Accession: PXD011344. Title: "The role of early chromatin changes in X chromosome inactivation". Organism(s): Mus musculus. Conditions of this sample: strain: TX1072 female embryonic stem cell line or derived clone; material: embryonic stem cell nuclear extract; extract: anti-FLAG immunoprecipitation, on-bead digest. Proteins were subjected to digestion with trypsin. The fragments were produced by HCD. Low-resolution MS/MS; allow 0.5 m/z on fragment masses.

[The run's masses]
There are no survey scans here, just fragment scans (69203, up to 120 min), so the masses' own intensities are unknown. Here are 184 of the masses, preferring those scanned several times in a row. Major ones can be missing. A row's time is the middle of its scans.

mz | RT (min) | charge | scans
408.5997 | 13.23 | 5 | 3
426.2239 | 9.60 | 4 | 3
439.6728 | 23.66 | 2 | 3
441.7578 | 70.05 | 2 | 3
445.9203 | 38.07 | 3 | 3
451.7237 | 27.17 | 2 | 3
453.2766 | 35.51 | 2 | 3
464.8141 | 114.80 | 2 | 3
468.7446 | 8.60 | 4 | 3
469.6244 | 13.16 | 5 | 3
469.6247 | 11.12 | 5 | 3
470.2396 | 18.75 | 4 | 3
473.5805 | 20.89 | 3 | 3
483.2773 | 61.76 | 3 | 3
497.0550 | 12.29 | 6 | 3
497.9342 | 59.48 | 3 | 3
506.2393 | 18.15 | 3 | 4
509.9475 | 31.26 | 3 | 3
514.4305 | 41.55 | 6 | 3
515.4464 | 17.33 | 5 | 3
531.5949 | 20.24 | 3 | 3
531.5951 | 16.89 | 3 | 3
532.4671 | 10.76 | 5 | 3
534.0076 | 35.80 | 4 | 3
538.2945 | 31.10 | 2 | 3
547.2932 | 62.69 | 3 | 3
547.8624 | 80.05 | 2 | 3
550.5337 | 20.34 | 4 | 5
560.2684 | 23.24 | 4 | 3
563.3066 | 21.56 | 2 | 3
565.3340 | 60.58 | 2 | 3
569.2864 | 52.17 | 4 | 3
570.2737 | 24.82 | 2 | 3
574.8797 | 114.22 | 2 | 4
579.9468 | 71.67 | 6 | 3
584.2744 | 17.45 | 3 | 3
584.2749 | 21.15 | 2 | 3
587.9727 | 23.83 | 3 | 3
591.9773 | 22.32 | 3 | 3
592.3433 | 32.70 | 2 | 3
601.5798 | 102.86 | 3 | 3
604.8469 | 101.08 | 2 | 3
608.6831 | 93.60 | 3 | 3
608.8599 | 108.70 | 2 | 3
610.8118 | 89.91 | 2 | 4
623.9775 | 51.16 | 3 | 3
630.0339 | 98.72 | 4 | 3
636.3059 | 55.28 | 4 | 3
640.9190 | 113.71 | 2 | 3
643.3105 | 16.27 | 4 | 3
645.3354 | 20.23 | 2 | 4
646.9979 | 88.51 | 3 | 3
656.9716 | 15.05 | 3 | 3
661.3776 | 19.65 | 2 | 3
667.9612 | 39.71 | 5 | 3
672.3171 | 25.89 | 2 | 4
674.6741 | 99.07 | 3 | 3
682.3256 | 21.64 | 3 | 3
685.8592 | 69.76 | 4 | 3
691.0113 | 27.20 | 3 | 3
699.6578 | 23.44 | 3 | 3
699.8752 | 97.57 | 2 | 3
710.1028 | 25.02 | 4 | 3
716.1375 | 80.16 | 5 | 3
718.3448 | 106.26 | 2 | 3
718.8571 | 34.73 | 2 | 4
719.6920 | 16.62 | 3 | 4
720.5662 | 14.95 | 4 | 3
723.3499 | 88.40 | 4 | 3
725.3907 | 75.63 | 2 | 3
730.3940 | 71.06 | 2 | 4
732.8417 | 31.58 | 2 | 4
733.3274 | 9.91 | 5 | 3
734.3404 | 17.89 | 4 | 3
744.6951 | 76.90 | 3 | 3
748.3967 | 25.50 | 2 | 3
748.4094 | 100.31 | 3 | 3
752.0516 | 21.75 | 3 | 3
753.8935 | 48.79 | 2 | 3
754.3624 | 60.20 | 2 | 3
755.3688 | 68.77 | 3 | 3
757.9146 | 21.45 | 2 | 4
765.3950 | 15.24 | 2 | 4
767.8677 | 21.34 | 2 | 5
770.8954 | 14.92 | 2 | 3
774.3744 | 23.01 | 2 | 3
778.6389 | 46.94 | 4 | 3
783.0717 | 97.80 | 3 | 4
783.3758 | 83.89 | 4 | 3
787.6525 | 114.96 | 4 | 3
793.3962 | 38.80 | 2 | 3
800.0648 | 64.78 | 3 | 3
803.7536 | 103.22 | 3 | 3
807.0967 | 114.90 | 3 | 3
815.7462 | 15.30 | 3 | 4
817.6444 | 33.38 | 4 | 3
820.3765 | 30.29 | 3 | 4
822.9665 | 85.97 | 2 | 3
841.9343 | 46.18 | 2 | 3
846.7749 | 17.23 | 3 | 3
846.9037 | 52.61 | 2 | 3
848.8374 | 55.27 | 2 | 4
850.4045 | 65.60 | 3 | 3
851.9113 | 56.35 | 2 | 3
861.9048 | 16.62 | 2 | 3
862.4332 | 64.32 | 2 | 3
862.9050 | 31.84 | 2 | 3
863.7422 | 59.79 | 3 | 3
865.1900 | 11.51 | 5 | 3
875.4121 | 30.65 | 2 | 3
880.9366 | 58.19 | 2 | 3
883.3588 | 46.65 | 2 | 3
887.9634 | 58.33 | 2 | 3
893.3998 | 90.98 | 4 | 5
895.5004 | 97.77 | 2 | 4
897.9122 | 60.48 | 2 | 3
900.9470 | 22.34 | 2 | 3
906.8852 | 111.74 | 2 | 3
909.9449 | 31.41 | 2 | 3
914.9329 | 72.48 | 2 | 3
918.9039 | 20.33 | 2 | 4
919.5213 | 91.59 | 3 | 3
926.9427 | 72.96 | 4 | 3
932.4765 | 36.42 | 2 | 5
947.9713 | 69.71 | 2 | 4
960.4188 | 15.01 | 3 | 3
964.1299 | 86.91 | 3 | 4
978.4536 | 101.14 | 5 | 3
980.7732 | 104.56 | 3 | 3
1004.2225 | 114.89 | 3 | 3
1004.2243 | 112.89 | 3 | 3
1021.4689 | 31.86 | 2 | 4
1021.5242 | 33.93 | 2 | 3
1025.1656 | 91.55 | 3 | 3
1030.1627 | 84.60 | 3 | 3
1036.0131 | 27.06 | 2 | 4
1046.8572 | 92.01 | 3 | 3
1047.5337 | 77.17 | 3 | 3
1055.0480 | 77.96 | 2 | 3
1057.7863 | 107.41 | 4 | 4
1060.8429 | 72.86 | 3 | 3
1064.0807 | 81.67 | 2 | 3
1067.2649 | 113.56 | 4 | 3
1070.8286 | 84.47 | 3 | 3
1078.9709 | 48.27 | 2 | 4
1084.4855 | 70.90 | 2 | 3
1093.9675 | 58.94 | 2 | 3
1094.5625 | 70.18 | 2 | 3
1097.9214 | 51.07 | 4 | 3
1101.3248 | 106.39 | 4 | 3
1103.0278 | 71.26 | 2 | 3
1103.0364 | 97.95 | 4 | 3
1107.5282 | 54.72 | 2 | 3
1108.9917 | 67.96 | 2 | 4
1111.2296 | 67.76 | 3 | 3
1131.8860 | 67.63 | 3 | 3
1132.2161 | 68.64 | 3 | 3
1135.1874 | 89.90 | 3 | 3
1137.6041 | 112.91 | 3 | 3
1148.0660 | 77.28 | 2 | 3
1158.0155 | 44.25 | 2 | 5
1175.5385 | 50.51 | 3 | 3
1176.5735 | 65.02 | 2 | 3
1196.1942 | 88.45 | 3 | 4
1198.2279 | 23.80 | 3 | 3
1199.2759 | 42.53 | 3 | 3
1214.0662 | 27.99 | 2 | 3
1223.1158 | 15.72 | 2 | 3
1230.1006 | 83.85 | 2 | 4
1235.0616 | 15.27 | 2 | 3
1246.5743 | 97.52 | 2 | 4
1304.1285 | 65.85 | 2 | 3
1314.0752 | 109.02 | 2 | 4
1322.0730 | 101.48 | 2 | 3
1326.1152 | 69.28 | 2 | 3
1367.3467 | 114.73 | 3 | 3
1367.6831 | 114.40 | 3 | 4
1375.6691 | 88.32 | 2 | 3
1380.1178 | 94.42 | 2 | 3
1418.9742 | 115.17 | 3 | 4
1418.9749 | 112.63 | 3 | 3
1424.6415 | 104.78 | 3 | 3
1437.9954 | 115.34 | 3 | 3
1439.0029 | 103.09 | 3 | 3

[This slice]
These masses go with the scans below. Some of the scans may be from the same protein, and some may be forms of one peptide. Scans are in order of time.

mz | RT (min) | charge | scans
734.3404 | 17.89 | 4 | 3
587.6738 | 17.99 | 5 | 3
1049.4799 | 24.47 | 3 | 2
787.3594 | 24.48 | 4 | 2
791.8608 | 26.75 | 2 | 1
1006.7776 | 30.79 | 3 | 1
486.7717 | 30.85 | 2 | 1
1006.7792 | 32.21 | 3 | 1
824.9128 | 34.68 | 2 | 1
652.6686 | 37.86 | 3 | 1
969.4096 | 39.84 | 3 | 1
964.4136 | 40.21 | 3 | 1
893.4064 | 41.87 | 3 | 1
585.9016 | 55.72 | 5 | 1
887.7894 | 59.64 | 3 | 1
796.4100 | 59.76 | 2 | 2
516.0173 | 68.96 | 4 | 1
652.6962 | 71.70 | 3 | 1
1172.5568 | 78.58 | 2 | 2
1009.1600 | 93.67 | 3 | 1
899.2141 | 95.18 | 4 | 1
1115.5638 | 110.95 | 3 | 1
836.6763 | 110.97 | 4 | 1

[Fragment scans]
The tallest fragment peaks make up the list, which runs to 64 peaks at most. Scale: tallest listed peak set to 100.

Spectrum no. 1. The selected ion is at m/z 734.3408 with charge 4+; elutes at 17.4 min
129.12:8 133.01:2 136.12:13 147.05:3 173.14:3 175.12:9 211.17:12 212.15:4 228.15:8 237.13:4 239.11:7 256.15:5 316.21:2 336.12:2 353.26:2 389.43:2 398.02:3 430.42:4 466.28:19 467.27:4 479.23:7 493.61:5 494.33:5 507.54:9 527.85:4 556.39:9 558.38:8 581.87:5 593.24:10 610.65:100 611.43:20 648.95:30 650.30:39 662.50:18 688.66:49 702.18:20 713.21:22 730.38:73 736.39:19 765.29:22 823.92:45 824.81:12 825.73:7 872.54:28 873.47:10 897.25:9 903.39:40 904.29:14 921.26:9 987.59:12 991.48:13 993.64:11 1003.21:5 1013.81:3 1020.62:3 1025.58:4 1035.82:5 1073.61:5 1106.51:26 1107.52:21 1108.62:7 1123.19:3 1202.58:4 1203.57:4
Best candidate: ARPTTDSFDDYPPRRGDDSFGDKYR (0.90)
Source protein: Eukaryotic translation initiation factor 4B (Eif4b, Q8BGD9)
Annotated peaks: {"175.12": "y1 +R", "466.28": "y3 +KY", "872.54": "y7", "987.59": "y8 +D", "494.33": "y8^2", "736.39": "y12^2", "610.65": "y15^3 +YPP", "648.95": "y16^3 +D", "765.29": "y19^3 +SFD", "903.39": "y23^3", "228.15": "b2 +AR", "991.48": "b9", "1106.51": "b10 +D", "650.30": "b17^3", "688.66": "b18^3 +D", "823.92": "b22^3", "211.17": "b2-NH3", "136.12": "imm Y", "467.27": "y3+i", "873.47": "y7+i", "1107.52": "b10+i"}

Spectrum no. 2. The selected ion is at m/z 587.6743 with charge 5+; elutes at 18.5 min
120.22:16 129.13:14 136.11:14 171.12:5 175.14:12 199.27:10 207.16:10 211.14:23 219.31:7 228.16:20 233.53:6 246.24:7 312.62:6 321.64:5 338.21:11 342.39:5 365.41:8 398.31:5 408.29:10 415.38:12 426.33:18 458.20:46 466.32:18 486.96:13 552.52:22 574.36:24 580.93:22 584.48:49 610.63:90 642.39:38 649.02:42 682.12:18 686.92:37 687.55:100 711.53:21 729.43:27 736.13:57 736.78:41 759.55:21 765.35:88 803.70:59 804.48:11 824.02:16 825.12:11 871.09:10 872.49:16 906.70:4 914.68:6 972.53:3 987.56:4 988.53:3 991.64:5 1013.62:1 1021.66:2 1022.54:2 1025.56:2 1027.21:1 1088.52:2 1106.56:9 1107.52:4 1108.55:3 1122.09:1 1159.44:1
Same neutral mass as scan 1, at another charge. Shared peaks include that scan's y1, y3, y7, y8, y12^2, y15^3, y16^3 and y19^3.
Best candidate: ARPTTDSFDDYPPRRGDDSFGDKYR (0.99)
Source protein: Eukaryotic translation initiation factor 4B (Eif4b, Q8BGD9)
Annotated peaks: {"175.14": "y1 +R", "338.21": "y2 +Y", "466.32": "y3 +K", "872.49": "y7", "987.56": "y8 +D", "736.78": "y12^2", "610.63": "y15^3 +YPP", "972.53": "y16^2 +D", "649.02": "y16^3", "765.35": "y19^3 +SFD", "803.70": "y20^3 +D", "871.09": "y22^3 +TT", "228.16": "b2 +AR", "426.33": "b4 +PT", "642.39": "b6 +TD", "321.64": "b6^2", "729.43": "b7 +S", "365.41": "b7^2", "991.64": "b9 +FD", "1106.56": "b10 +D", "824.02": "b22^3", "211.14": "b2-NH3", "408.29": "b4-H2O", "398.31": "a4", "584.48": "precursor-H2O^5", "120.22": "imm F", "136.11": "imm Y", "988.53": "y8+i", "1107.52": "b10+i"}

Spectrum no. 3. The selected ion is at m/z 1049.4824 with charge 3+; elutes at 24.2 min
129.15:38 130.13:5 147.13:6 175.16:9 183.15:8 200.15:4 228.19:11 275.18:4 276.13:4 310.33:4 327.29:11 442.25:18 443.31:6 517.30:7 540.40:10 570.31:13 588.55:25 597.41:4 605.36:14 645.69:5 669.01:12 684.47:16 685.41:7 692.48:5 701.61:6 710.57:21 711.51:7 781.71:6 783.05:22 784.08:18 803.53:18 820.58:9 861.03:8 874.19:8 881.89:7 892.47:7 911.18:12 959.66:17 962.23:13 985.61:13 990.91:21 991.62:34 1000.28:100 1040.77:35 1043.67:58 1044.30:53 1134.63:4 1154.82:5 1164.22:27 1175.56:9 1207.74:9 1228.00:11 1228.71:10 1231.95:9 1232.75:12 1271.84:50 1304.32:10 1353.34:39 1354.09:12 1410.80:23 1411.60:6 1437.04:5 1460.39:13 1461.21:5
Best candidate: KVVDYSQFQESDDADEDYGRDSGPPAKK (0.99)
Source protein: Nuclear ubiquitous casein and cyclin-dependent kinase substrate 1 (Nucks1, Q80XU3)
Annotated peaks: {"147.13": "y1 +K", "275.18": "y2 +K", "540.40": "y5 +PPA", "597.41": "y6 +G", "684.47": "y7 +S", "1175.56": "y11", "588.55": "y11^2", "710.57": "y13^2 +ED", "803.53": "y15^2 +AD", "861.03": "y16^2 +D", "962.23": "y18^2 +SD", "1164.22": "y21^2 +FQE", "1228.00": "y22^2 +Q", "1271.84": "y23^2 +S", "1353.34": "y24^2 +Y", "1410.80": "y25^2 +D", "1460.39": "y26^2 +V", "228.19": "b2 +KV", "327.29": "b3 +V", "442.25": "b4 +D", "605.36": "b5 +Y", "692.48": "b6 +S", "820.58": "b7 +Q", "1231.95": "b21^2", "1304.32": "b23^2 +SG", "129.15": "y1-H2O", "310.33": "b3-NH3", "200.15": "a2", "1043.67": "precursor-H2O^3", "685.41": "y7+i"}

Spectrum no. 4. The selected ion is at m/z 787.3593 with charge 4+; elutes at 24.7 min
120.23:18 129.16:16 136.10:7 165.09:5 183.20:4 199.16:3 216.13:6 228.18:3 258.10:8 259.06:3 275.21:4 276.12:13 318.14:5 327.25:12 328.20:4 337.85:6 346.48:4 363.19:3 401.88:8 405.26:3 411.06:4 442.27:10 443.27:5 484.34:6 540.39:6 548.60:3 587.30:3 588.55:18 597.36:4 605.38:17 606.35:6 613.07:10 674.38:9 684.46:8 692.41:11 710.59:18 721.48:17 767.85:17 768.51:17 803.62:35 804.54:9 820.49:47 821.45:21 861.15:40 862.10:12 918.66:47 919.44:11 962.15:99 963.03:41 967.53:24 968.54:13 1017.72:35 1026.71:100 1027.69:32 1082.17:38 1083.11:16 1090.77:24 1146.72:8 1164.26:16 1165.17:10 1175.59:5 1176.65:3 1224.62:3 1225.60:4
Same neutral mass as scan 3, at another charge. Shared peaks include that scan's y7, y11, y11^2, y13^2, y15^2, y16^2, y18^2 and y21^2.
Best candidate: KVVDYSQFQESDDADEDYGRDSGPPAKK (0.99)
Source protein: Nuclear ubiquitous casein and cyclin-dependent kinase substrate 1 (Nucks1, Q80XU3)
Annotated peaks: {"275.21": "y2 +KK", "346.48": "y3 +A", "540.39": "y5 +PP", "597.36": "y6 +G", "684.46": "y7 +S", "1175.59": "y11", "588.55": "y11^2", "710.59": "y13^2 +ED", "767.85": "y14^2 +D", "803.62": "y15^2 +A", "861.15": "y16^2 +D", "918.66": "y17^2 +D", "962.15": "y18^2 +S", "1026.71": "y19^2 +E", "1090.77": "y20^2 +Q", "1164.26": "y21^2 +F", "228.18": "b2 +KV", "327.25": "b3 +V", "442.27": "b4 +D", "605.38": "b5 +Y", "692.41": "b6 +S", "820.49": "b7 +Q", "967.53": "b8 +F", "484.34": "b8^2", "548.60": "b9^2 +Q", "1224.62": "b10 +E", "129.16": "y1-H2O", "1017.72": "y19-H2O^2", "587.30": "b5-H2O", "674.38": "b6-H2O", "613.07": "b10^2 or y17^3", "120.23": "imm F", "136.10": "imm Y", "606.35": "b5+i", "821.45": "b7+i", "968.54": "b8+i", "1176.65": "y11+i"}

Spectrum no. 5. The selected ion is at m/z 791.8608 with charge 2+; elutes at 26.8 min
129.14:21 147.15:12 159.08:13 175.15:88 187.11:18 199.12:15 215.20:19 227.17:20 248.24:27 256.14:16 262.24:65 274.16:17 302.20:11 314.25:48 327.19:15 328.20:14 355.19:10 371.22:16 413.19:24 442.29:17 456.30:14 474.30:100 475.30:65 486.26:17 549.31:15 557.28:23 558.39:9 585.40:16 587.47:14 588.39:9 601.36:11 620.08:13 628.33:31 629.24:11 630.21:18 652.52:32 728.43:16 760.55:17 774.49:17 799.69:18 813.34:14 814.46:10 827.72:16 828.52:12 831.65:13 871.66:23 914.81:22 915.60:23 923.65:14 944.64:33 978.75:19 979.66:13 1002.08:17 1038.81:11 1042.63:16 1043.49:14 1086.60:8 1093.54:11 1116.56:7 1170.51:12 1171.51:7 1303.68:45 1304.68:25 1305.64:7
Best candidate: VDVVGATQGQAGSC[Trioxidation]SR (0.85)
Source protein: Eukaryotic translation initiation factor 4B (Eif4b, Q8BGD9)
Annotated peaks: {"175.15": "y1 +R", "262.24": "y2 +S", "413.19": "y3 +C[Trioxidation]", "557.28": "y5 +GS", "628.33": "y6 +A", "813.34": "y8 +GQ", "1042.63": "y10 +TQ", "1170.51": "y12 +GA", "215.20": "b2 +VD", "314.25": "b3 +V", "1303.68": "b14-H2O", "187.11": "a2", "442.29": "a5", "558.39": "y5+i", "629.24": "y6+i", "1171.51": "y12+i", "1304.68": "b14-H2O+i"}

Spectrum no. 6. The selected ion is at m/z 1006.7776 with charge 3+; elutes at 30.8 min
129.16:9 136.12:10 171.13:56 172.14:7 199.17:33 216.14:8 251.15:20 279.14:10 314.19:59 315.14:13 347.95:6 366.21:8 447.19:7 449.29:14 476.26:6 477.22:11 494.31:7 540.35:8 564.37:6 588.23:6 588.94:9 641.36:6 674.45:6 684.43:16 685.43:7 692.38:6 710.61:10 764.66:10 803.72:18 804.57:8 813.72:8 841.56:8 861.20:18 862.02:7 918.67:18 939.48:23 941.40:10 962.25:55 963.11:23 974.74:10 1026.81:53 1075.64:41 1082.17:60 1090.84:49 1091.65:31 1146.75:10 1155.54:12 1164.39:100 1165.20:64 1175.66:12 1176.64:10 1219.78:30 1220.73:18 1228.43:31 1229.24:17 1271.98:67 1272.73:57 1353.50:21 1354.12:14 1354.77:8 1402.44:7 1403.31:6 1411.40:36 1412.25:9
Compared with scan 4, this peptide measures about 128.10 Da lighter. Shared peaks include that scan's y13^2, y15^2, y16^2, y17^2, y18^2, y19^2, y20^2 and y21^2. Shifted by that mass: that scan's b3 to 199.17 (b2 here), b4 to 314.19 (b3 here), b5 to 477.22 (b4 here), b6 to 564.37 (b5 here), b7 to 692.38 (b6 here).
Best candidate: VVDYSQFQESDDADEDYGRDSGPPAKK (0.99)
Source protein: Nuclear ubiquitous casein and cyclin-dependent kinase substrate 1 (Nucks1, Q80XU3)
Annotated peaks: {"540.35": "y5", "684.43": "y7 +SG", "1175.66": "y11", "588.23": "y11^2", "710.61": "y13^2 +ED", "803.72": "y15^2 +AD", "861.20": "y16^2 +D", "918.67": "y17^2 +D", "962.25": "y18^2 +S", "1026.81": "y19^2 +E", "1090.84": "y20^2 +Q", "1164.39": "y21^2 +F", "1228.43": "y22^2 +Q", "1271.98": "y23^2 +S", "1353.50": "y24^2 +Y", "199.17": "b2 +VV", "314.19": "b3 +D", "477.22": "b4 +Y", "564.37": "b5 +S", "692.38": "b6 +Q", "129.16": "y1-H2O", "674.45": "b6-H2O", "171.13": "a2", "449.29": "a4", "939.48": "a8", "136.12": "imm Y", "685.43": "y7+i", "1176.64": "y11+i"}

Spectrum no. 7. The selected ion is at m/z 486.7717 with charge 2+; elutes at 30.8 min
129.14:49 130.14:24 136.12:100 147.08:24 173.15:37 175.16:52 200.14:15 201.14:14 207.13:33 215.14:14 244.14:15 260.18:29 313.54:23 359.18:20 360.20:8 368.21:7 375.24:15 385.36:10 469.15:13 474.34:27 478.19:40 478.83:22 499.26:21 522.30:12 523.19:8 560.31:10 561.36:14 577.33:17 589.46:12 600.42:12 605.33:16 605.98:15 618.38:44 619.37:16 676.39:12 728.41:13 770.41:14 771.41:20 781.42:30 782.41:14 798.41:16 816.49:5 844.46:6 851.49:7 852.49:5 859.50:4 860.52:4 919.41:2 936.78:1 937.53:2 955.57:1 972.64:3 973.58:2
Best candidate: VGQVDVDIK (0.90)
Source protein: Kinesin-like protein KIF1C (Kif1c, O35071)
Annotated peaks: {"147.08": "y1 +K", "260.18": "y2 +I", "375.24": "y3 +D", "474.34": "y4 +V", "589.46": "y5 +D", "816.49": "y7 +QV", "499.26": "b5", "129.14": "a2", "798.41": "y7-H2O or a8", "478.19": "precursor-H2O^2"}

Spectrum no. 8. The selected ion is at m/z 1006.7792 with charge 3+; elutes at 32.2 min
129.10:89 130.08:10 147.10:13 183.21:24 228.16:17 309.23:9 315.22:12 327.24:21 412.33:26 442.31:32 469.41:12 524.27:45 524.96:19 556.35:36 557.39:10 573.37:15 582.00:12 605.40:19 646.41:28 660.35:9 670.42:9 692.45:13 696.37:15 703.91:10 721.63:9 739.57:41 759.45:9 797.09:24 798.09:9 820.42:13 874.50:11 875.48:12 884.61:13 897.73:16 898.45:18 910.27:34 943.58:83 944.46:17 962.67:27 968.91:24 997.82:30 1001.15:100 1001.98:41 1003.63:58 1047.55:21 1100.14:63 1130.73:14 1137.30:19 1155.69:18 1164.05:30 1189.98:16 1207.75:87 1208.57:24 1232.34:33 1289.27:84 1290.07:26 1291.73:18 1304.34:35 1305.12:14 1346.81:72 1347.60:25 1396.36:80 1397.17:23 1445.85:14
Against scan 4, this peptide measures about 128.09 Da lighter. The peaks in common include that scan's b2, b3, b4, b5, b6 and b7. Shifted by that mass: that scan's y2 to 147.10 (y1 here), y5 to 412.33 (y4 here), y6 to 469.41 (y5 here), y7 to 556.35 (y6 here), y11 to 1047.55 (y10 here).
Best candidate: KVVDYSQFQESDDADEDYGRDSGPPAK (0.99)
Source protein: Nuclear ubiquitous casein and cyclin-dependent kinase substrate 1 (Nucks1, Q80XU3)
Annotated peaks: {"147.10": "y1 +K", "315.22": "y3 +PA", "412.33": "y4 +P", "469.41": "y5 +G", "556.35": "y6 +S", "884.61": "y9 +GRD", "1047.55": "y10 +Y", "524.27": "y10^2", "582.00": "y11^2 +D", "1291.73": "y12 +E", "646.41": "y12^2", "703.91": "y13^2 +D", "739.57": "y14^2 +A", "797.09": "y15^2 +D", "962.67": "y18^2 +ESD", "1100.14": "y20^2 +FQ", "1164.05": "y21^2 +Q", "1207.75": "y22^2 +S", "1289.27": "y23^2 +Y", "1346.81": "y24^2 +D", "1396.36": "y25^2 +V", "1445.85": "y26^2 +V", "228.16": "b2 +KV", "327.24": "b3 +V", "442.31": "b4 +D", "605.40": "b5 +Y", "692.45": "b6 +S", "820.42": "b7 +Q", "1232.34": "b21^2", "1304.34": "b23^2 +SG", "129.10": "y1-H2O", "309.23": "b3-H2O", "1001.15": "precursor-H2O^3", "557.39": "y6+i"}

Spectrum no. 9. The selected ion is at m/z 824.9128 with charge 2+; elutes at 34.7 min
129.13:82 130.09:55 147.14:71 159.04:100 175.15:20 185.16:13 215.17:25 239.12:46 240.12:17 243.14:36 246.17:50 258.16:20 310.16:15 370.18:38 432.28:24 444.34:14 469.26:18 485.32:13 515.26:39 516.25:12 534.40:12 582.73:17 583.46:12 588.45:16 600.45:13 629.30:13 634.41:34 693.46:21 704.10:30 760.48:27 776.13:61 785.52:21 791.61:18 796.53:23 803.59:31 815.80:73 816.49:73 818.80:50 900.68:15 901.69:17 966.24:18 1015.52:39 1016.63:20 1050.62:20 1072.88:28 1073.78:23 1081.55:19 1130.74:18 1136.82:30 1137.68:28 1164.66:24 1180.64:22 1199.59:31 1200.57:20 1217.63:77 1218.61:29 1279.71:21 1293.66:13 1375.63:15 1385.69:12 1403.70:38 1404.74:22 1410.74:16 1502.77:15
Best candidate: ELIEGSRDDTTWVK (0.99)
Source protein: Microtubule-actin cross-linking factor 1, isoforms 1/2/3/4 (Macf1, Q9QXZ0)
Annotated peaks: {"147.14": "y1 +K", "246.17": "y2 +V", "432.28": "y3 +W", "634.41": "y5 +TT", "1164.66": "y10", "582.73": "y10^2", "1293.66": "y11 +E", "704.10": "y12^2 +I", "760.48": "y13^2 +L", "243.14": "b2 +EL", "485.32": "b4 +IE", "629.30": "b6 +GS", "785.52": "b7 +R", "1015.52": "b9 +DD", "1217.63": "b11 +TT", "1403.70": "b12 +W", "1502.77": "b13 +V", "129.13": "y1-H2O", "1199.59": "b11-H2O", "1385.69": "b12-H2O", "215.17": "a2", "815.80": "precursor-H2O^2", "159.04": "imm W", "1016.63": "b9+i", "1218.61": "b11+i", "1404.74": "b12+i"}

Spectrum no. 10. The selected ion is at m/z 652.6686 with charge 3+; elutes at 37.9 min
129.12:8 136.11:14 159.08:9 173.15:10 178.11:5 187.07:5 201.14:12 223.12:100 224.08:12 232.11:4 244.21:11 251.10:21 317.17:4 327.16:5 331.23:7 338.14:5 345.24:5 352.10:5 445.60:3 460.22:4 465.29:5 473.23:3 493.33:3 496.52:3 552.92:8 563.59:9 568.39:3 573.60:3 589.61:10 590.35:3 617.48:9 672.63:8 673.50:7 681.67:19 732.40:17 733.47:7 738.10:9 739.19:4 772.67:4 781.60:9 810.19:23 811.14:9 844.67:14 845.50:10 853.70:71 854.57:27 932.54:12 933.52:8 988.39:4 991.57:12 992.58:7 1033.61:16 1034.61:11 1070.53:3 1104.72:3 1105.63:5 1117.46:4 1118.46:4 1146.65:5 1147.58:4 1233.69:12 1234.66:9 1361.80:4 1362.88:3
Best candidate: SYSGSIQSLTSIGSKESPK (0.99)
Source protein: Rho GTPase-activating protein 42 (Arhgap42, B2RQE8)
Annotated peaks: {"244.21": "y2 +PK", "331.23": "y3 +S", "460.22": "y4 +E", "732.40": "y7 +GSK", "845.50": "y8 +I", "932.54": "y9 +S", "1033.61": "y10 +T", "1146.65": "y11 +L", "1233.69": "y12 +S", "617.48": "y12^2", "1361.80": "y13 +Q", "681.67": "y13^2", "738.10": "y14^2 +I", "781.60": "y15^2 +S", "810.19": "y16^2 +G", "853.70": "y17^2 +S", "251.10": "b2 +SY", "338.14": "b3 +S", "129.12": "y1-H2O", "844.67": "y17-H2O^2", "223.12": "a2", "136.11": "imm Y", "733.47": "y7+i", "933.52": "y9+i", "1034.61": "y10+i", "1147.58": "y11+i", "1234.66": "y12+i", "1362.88": "y13+i"}

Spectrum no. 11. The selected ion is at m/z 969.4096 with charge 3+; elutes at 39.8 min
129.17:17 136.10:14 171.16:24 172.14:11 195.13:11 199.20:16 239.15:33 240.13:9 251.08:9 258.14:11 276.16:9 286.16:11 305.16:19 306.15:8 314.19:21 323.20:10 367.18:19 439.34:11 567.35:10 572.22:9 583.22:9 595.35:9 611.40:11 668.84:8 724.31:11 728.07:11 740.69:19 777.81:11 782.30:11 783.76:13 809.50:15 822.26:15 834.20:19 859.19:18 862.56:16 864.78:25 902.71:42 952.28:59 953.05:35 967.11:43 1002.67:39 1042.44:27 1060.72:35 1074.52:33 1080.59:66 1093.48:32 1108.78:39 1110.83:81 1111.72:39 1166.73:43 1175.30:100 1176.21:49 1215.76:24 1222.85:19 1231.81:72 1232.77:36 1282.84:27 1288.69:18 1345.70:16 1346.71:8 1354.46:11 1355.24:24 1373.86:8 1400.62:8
Best candidate: no confident match

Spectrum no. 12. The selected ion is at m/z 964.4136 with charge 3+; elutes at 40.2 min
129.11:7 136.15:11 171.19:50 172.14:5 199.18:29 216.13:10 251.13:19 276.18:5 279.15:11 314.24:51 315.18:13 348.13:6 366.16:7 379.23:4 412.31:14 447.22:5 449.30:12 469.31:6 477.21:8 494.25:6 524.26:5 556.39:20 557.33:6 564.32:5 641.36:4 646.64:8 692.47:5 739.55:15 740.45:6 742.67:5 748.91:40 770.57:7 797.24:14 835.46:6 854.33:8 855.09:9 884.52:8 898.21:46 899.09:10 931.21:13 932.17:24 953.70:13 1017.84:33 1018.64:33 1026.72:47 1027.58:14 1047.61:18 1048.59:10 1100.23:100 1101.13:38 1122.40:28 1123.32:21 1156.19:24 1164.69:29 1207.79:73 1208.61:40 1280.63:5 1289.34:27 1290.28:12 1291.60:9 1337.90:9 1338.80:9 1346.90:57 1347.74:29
Best candidate: VVDYSQFQESDDADEDYGRDSGPPAK isolated at M+1 (0.65) / VVDYSQFQ[Deamidated]ESDDADEDYGRDSGPPAK (0.20)
Either deamidation, or the instrument picked a heavier isotope.
Source protein: Nuclear ubiquitous casein and cyclin-dependent kinase substrate 1 (Nucks1, Q80XU3), if the peptide is right
Annotated peaks (first sequence): {"412.31": "y4", "469.31": "y5 +G", "556.39": "y6 +S", "884.52": "y9 +GRD", "1047.61": "y10 +Y", "524.26": "y10^2", "1291.60": "y12 +ED", "646.64": "y12^2", "739.55": "y14^2 +AD", "797.24": "y15^2 +D", "854.33": "y16^2 +D", "1026.72": "y19^2 +QES", "1100.23": "y20^2 +F", "1207.79": "y22^2 +SQ", "1289.34": "y23^2 +Y", "1346.90": "y24^2 +D", "931.21": "y25^3 +V", "199.18": "b2 +VV", "314.24": "b3 +D", "477.21": "b4 +Y", "564.32": "b5 +S", "692.47": "b6 +Q", "129.11": "y1-H2O", "171.19": "a2", "449.30": "a4", "898.21": "y17^2 or y24^3", "136.15": "imm Y", "557.33": "y6+i", "1048.59": "y10+i"}

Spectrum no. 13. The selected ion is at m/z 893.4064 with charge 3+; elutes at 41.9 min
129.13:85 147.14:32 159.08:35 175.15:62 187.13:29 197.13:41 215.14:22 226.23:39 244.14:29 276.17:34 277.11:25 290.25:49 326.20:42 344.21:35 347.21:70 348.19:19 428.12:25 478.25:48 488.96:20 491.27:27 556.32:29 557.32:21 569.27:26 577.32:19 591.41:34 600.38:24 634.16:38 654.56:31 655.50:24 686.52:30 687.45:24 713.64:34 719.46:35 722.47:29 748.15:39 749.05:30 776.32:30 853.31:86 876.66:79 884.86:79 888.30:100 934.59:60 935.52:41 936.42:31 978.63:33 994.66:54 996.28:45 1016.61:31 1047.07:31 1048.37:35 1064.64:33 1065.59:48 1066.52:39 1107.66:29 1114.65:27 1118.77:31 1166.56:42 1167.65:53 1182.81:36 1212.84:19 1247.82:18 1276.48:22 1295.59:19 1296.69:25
Best candidate: KISVSDLNDPIILSSDDDDDDDDR isolated at M+1 (0.45) / LSEGQEEENLENEMKKAQEDAEK (0.20)
Another sequence also explains some of the peaks.
Source protein: Sentrin-specific protease 6 (Senp6, Q6P7W0), if the peptide is right
Annotated peaks (first sequence): {"175.15": "y1 +R", "290.25": "y2 +D", "853.31": "y15^2", "215.14": "b4^2", "1182.81": "b11", "1295.59": "b12 +I"}

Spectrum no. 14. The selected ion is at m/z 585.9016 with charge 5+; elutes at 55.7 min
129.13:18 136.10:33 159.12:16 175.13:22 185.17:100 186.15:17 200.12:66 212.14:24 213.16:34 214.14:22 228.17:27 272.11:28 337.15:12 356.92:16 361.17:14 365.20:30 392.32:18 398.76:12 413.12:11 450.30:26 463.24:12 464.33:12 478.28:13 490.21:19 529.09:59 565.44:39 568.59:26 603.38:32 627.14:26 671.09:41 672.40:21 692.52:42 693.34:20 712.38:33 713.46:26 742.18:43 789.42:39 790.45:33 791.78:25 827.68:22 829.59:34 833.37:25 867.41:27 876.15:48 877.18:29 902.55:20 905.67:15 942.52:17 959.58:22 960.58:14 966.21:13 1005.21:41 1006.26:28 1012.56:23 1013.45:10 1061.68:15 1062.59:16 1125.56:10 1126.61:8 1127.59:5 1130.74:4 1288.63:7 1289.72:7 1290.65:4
Best candidate: LVNIINHIGNSPNGGHYINDAFDFKR (0.99)
Source protein: Ubiquitin carboxyl-terminal hydrolase 26 (Usp26, Q99MX1)
Annotated peaks: {"175.13": "y1 +R", "450.30": "y3 +FK", "565.44": "y4 +D", "712.38": "y5 +F", "356.92": "y5^2", "392.32": "y6^2 +A", "1012.56": "y8 +ND", "1125.56": "y9 +I", "1288.63": "y10 +Y", "827.68": "y14^2", "876.15": "y15^2 +P", "1005.21": "y18^2 +GNS", "1061.68": "y19^2 +I", "791.78": "y21^3 +NH", "829.59": "y22^3 +I", "213.16": "b2 +LV", "185.17": "a2", "742.18": "b15-H2O^2 or y12^2", "136.10": "imm Y", "1013.45": "y8+i", "1126.61": "y9+i", "1289.72": "y10+i"}

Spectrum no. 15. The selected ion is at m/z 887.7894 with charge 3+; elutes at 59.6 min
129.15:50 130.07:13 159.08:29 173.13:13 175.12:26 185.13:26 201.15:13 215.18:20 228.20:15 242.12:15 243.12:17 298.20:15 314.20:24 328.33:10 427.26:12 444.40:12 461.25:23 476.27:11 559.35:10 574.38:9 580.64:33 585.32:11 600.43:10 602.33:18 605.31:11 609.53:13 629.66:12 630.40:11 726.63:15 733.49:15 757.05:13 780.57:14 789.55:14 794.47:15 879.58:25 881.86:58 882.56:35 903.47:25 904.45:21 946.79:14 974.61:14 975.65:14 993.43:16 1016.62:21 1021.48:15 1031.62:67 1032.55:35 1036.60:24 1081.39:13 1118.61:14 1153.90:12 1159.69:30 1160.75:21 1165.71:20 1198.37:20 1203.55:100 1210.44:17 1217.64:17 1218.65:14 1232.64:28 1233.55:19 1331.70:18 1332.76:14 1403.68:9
Against scan 9, the neutral mass is about 1012.54 Da heavier. The peaks in common include that scan's b2, b11 and b12. Shifted by that mass, divided by the ion's charge: that scan's y1 to 1159.69 (y10 here), y12^2 to 1210.44 (y21^2 here).
Best candidate: ELIEGSRDDTTWVKGQLQELSTR (0.99)
Source protein: Microtubule-actin cross-linking factor 1, isoforms 1/2/3/4 (Macf1, Q9QXZ0)
Annotated peaks: {"175.12": "y1 +R", "476.27": "y4 +LST", "605.31": "y5 +E", "733.49": "y6 +Q", "974.61": "y8 +QL", "1031.62": "y9 +G", "1159.69": "y10 +K", "580.64": "y10^2", "726.63": "y19^3", "1153.90": "y20^2 +E", "1210.44": "y21^2 +I", "243.12": "b2 +EL", "1217.64": "b11", "609.53": "b11^2", "1403.68": "b12 +W", "215.18": "a2", "328.33": "a3", "159.08": "imm W", "1032.55": "y9+i", "1160.75": "y10+i", "1218.65": "b11+i"}

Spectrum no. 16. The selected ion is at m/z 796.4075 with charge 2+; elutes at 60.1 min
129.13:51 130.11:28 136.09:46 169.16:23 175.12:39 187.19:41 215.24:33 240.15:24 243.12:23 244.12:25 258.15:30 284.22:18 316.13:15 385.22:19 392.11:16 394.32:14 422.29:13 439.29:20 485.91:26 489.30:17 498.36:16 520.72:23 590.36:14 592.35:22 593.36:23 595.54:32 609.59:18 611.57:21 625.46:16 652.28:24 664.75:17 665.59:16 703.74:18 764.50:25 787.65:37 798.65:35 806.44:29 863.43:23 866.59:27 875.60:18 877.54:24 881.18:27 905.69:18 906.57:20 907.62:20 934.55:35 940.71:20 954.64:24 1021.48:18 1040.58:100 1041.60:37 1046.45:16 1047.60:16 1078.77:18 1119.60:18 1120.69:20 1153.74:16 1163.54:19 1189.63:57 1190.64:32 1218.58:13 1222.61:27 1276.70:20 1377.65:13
Best candidate: TLTSPADAAGFLQGSR (0.90)
Source protein: Serine/threonine-protein kinase ULK1 (Ulk1, O70405)
Annotated peaks: {"175.12": "y1 +R", "764.50": "y7", "906.57": "y9 +AA", "1021.48": "y10 +D", "1189.63": "y12 +PA", "595.54": "y12^2", "1276.70": "y13 +S", "1377.65": "y14 +T", "215.24": "b2 +TL", "316.13": "b3 +T", "244.12": "y2-H2O", "385.22": "b4-H2O", "187.19": "a2", "787.65": "precursor-H2O^2", "1190.64": "y12+i"}

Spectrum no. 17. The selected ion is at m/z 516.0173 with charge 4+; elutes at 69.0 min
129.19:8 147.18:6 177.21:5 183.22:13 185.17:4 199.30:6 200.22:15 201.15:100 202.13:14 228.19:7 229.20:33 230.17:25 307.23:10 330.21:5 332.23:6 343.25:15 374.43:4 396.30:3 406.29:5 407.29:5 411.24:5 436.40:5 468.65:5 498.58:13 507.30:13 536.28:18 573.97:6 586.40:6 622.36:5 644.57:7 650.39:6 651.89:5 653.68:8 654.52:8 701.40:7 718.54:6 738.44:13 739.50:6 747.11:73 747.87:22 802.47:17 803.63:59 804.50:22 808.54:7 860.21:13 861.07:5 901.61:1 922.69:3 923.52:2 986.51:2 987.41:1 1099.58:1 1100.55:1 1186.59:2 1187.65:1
Best candidate: LDNLLGEVRDKWDTVCGK (0.99)
Source protein: Microtubule-actin cross-linking factor 1, isoforms 1/2/3/4 (Macf1, Q9QXZ0)
Annotated peaks: {"147.18": "y1 +K", "307.23": "y3 +CG", "406.29": "y4 +V", "507.30": "y5 +T", "622.36": "y6 +D", "808.54": "y7 +W", "718.54": "y12^2", "747.11": "y13^2 +G", "498.58": "y13^3", "803.63": "y14^2 +L", "536.28": "y14^3", "860.21": "y15^2 +L", "229.20": "b2 +LD", "343.25": "b3 +N", "129.19": "y1-H2O", "201.15": "a2"}

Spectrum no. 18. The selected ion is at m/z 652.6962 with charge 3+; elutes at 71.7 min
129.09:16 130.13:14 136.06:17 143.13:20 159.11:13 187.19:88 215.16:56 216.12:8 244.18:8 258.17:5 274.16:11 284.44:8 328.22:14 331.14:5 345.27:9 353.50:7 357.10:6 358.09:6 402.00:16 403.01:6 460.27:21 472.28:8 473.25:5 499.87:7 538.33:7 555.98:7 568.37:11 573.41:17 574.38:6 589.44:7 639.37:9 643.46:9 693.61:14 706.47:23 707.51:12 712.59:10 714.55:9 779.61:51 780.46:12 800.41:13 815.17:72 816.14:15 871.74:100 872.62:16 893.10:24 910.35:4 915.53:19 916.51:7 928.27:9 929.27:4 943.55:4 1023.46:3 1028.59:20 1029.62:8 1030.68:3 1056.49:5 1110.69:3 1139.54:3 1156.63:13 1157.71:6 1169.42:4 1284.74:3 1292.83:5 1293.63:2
Best candidate: TLLAGDTQKLDNLLGEVR (0.99)
Source protein: Microtubule-actin cross-linking factor 1, isoforms 1/2/3/4 (Macf1, Q9QXZ0)
Annotated peaks: {"274.16": "y2 +VR", "460.27": "y4 +GE", "573.41": "y5 +L", "915.53": "y8 +DNL", "1028.59": "y9 +L", "1284.74": "y11 +QK", "693.61": "y12^2 +T", "779.61": "y14^2 +GD", "815.17": "y15^2 +A", "871.74": "y16^2 +L", "928.27": "y17^2 +L", "215.16": "b2 +TL", "328.22": "b3 +L", "187.19": "a2", "800.41": "b8 or y7", "1156.63": "b11 or y10", "574.38": "y5+i", "916.51": "y8+i", "1029.62": "y9+i"}

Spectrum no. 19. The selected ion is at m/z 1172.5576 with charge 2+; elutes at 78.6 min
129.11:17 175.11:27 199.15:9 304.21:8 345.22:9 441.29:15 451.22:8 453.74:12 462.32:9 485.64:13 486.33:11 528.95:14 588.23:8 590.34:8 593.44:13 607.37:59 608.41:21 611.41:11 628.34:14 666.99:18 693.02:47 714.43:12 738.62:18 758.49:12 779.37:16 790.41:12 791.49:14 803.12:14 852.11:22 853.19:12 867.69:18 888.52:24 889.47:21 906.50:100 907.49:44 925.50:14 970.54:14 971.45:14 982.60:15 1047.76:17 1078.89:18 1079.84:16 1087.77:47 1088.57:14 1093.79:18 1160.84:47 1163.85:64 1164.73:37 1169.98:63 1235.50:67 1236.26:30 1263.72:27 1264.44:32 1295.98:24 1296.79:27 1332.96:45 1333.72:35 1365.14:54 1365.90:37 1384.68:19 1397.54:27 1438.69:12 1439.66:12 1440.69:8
Best candidate: GLPTLEFSDSYLDSPDFRER (0.90)
Source protein: Rho GTPase-activating protein 42 (Arhgap42, B2RQE8)
Annotated peaks: {"175.11": "y1 +R", "304.21": "y2 +E", "607.37": "y4 +FR", "906.50": "y7 +SPD", "1384.68": "y11", "693.02": "y11^2", "867.69": "y14^2 +FSD", "1087.77": "y18^2", "611.41": "b6", "758.49": "b7 +F", "1047.76": "b10 +SDS", "1438.69": "b13 +YLD", "590.34": "y4-NH3", "888.52": "y7-H2O", "593.44": "b6-H2O", "1163.85": "precursor-H2O^2", "608.41": "y4+i", "907.49": "y7+i", "1439.66": "b13+i"}

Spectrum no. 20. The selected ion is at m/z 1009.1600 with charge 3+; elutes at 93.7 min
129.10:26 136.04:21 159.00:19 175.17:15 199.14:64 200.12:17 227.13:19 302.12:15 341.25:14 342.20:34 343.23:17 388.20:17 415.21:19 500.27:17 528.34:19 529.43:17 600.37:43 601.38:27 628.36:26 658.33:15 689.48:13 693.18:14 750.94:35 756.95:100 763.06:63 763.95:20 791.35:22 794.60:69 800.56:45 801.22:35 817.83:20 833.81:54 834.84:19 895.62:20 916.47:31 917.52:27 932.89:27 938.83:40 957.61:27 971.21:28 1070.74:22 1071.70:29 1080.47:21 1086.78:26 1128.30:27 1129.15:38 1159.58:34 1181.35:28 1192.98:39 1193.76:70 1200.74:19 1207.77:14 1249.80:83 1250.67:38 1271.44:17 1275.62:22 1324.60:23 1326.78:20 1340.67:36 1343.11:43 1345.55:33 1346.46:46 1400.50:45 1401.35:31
Best candidate: LIDWLEDAESHLDSELEISN[Deamidated]DPDKIK (0.60) / LIDWLEDAESHLDSELEISNDPDKIK isolated at M+1 (0.05)
Either deamidation, or the instrument picked a heavier isotope.
Source protein: Microtubule-actin cross-linking factor 1, isoforms 1/2/3/4 (Macf1, Q9QXZ0), if the peptide is right
Annotated peaks (first sequence): {"388.20": "y3 +KIK", "600.37": "y5 +PD", "1159.58": "y10", "971.21": "y17^2", "1192.98": "y21^2", "1249.80": "y22^2 +L", "833.81": "y22^3", "1343.11": "y23^2 +W", "895.62": "y23^3", "1400.50": "y24^2 +D", "227.13": "b2 +LI", "342.20": "b3 +D", "528.34": "b4 +W", "129.10": "y1-H2O", "199.14": "a2", "500.27": "a4", "159.00": "imm W"}

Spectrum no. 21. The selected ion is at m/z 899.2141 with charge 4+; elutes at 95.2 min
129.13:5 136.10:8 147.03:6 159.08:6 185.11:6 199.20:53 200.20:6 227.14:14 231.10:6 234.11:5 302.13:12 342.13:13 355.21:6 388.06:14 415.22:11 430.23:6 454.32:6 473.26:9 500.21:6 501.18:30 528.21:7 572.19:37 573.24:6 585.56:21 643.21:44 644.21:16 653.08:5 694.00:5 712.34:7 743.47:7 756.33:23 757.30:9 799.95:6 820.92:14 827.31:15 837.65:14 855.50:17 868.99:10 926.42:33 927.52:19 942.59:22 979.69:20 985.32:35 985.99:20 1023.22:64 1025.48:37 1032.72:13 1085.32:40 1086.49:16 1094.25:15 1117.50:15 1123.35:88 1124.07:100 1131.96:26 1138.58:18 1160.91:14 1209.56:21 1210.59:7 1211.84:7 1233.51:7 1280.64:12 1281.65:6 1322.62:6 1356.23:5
Best candidate: LIDWLEDAESHLDSELEISNDPDKIKLQLSK (0.99)
Source protein: Microtubule-actin cross-linking factor 1, isoforms 1/2/3/4 (Macf1, Q9QXZ0)
Annotated peaks: {"147.03": "y1 +K", "234.11": "y2 +S", "415.22": "y7^2", "585.56": "y10^2 +PDK", "643.21": "y11^2 +D", "743.47": "y13^2 +SN", "799.95": "y14^2 +I", "985.99": "y17^2 +ELE", "1211.84": "y21^2", "942.59": "y25^3", "1023.22": "y27^3 +LE", "1123.35": "y29^3 +DW", "227.14": "b2 +LI", "342.13": "b3 +D", "528.21": "b4 +W", "129.13": "y1-H2O", "855.50": "y15-H2O^2", "199.20": "a2", "500.21": "a4", "1085.32": "b9 or y28^3", "159.08": "imm W"}

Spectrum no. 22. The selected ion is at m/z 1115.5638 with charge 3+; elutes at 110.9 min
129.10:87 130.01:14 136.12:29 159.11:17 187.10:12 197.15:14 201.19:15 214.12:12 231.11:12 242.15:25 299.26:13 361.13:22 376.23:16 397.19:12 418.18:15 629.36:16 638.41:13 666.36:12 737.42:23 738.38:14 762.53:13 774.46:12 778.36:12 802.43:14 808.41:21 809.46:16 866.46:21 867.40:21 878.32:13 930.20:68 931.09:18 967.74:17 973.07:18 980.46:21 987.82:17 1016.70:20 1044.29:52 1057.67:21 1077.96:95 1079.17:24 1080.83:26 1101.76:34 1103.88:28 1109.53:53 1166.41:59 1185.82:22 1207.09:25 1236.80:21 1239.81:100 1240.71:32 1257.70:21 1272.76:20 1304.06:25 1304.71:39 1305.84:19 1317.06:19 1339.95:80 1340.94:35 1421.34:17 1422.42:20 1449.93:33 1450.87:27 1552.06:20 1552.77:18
Best candidate: LKGFGYAEFEDLDSLLSALSLNEESLGNRR isolated at M+1 (0.55) / LKGFGYAEFEDLDSLLSALSLN[Deamidated]EESLGNRR (0.25)
Source protein: Eukaryotic translation initiation factor 4B (Eif4b, Q8BGD9), if the peptide is right
Annotated peaks (first sequence): {"930.20": "y17^2", "987.82": "y18^2 +D", "1044.29": "y19^2 +L", "1101.76": "y20^2 +D", "1166.41": "y21^2 +E", "1239.81": "y22^2 +F", "1304.06": "y23^2 +E", "1339.95": "y24^2 +A", "1421.34": "y25^2 +Y", "1449.93": "y26^2 +G", "1552.06": "y28^2 +GF", "1077.96": "y29^3 +K", "242.15": "b2 +LK", "299.26": "b3 +G", "666.36": "b6 +FGY", "737.42": "b7 +A", "866.46": "b8 +E", "629.36": "b11^2 +FED", "214.12": "a2", "1109.53": "precursor-H2O^3", "136.12": "imm Y", "738.38": "b7+i"}

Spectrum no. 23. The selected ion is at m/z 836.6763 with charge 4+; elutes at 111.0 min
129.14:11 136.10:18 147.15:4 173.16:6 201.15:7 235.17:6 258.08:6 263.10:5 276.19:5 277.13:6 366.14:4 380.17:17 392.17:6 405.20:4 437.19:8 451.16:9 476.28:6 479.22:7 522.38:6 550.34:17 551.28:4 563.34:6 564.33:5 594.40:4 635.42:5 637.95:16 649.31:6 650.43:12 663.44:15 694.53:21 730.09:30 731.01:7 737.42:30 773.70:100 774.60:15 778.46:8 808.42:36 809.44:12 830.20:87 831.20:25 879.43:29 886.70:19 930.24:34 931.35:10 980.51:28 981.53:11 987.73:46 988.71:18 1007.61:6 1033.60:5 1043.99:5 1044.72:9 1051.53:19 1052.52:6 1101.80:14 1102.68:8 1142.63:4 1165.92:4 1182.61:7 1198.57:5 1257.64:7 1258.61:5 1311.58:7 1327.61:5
Best candidate: LKGFGYAEFEDLDSLLSALSLNEESLGNRR (0.99)
Source protein: Eukaryotic translation initiation factor 4B (Eif4b, Q8BGD9)
Annotated peaks: {"594.40": "y10^2", "637.95": "y11^2 +S", "694.53": "y12^2 +L", "730.09": "y13^2 +A", "773.70": "y14^2 +S", "830.20": "y15^2 +L", "886.70": "y16^2 +L", "930.24": "y17^2 +S", "987.73": "y18^2 +D", "1043.99": "y19^2 +L", "1101.80": "y20^2 +D", "737.42": "b7", "1142.63": "b10 +EFE", "649.31": "b6-NH3", "136.10": "imm Y"}

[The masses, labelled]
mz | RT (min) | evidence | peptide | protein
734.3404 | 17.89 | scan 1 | ARPTTDSFDDYPPRRGDDSFGDKYR | Eif4b
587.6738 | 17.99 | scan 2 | ARPTTDSFDDYPPRRGDDSFGDKYR | Eif4b
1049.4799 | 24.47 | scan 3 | KVVDYSQFQESDDADEDYGRDSGPPAKK | Nucks1
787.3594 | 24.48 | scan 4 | KVVDYSQFQESDDADEDYGRDSGPPAKK | Nucks1
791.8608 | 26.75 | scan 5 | VDVVGATQGQAGSC[Trioxidation]SR | Eif4b
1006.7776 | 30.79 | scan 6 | VVDYSQFQESDDADEDYGRDSGPPAKK | Nucks1
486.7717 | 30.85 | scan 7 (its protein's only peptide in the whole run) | VGQVDVDIK | Kif1c (rests on one peptide)
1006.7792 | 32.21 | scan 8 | KVVDYSQFQESDDADEDYGRDSGPPAK | Nucks1
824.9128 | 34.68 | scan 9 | ELIEGSRDDTTWVK | Macf1
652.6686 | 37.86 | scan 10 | SYSGSIQSLTSIGSKESPK | Arhgap42
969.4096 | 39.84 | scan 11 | unknown | -
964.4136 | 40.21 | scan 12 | VVDYSQFQESDDADEDYGRDSGPPAK isolated at M+1 (uncertain) | Nucks1, if the peptide is right
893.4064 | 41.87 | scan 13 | KISVSDLNDPIILSSDDDDDDDDR isolated at M+1 (only a guess) | Senp6, if the peptide is right
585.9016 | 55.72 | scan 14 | LVNIINHIGNSPNGGHYINDAFDFKR | Usp26
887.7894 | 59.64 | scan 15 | ELIEGSRDDTTWVKGQLQELSTR | Macf1
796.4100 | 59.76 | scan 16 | TLTSPADAAGFLQGSR | Ulk1
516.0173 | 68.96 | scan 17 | LDNLLGEVRDKWDTVCGK | Macf1
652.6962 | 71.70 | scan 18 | TLLAGDTQKLDNLLGEVR | Macf1
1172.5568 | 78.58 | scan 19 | GLPTLEFSDSYLDSPDFRER | Arhgap42
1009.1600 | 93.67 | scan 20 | LIDWLEDAESHLDSELEISN[Deamidated]DPDKIK (uncertain) | Macf1, if the peptide is right
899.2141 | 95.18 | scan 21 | LIDWLEDAESHLDSELEISNDPDKIKLQLSK | Macf1
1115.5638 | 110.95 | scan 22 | LKGFGYAEFEDLDSLLSALSLNEESLGNRR isolated at M+1 (uncertain) | Eif4b, if the peptide is right
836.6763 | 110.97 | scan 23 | LKGFGYAEFEDLDSLLSALSLNEESLGNRR | Eif4b

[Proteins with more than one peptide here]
- Scans 1, 2, 5 and 23: 3 peptides of Eukaryotic translation initiation factor 4B (Eif4b, Q8BGD9). These scans cover residues 136-165, 201-225 and 530-545 of its 611 residues. Scan 22 may belong here too.
- Scans 3, 4, 6 and 8: 3 peptides of Nuclear ubiquitous casein and cyclin-dependent kinase substrate 1 (Nucks1, Q80XU3). These scans cover residues 9-36 of its 234 residues. Scan 12 may belong here too.
- Scans 9, 15, 17, 18 and 21: 5 peptides of Microtubule-actin cross-linking factor 1, isoforms 1/2/3/4 (Macf1, Q9QXZ0). These scans cover residues 6519-6549, 6578-6604 and 6683-6705 of its 7354 residues. Scan 20 may belong here too.
- Scans 10 and 19: 2 peptides of Rho GTPase-activating protein 42 (Arhgap42, B2RQE8). These scans cover residues 2-21 and 716-734 of its 841 residues.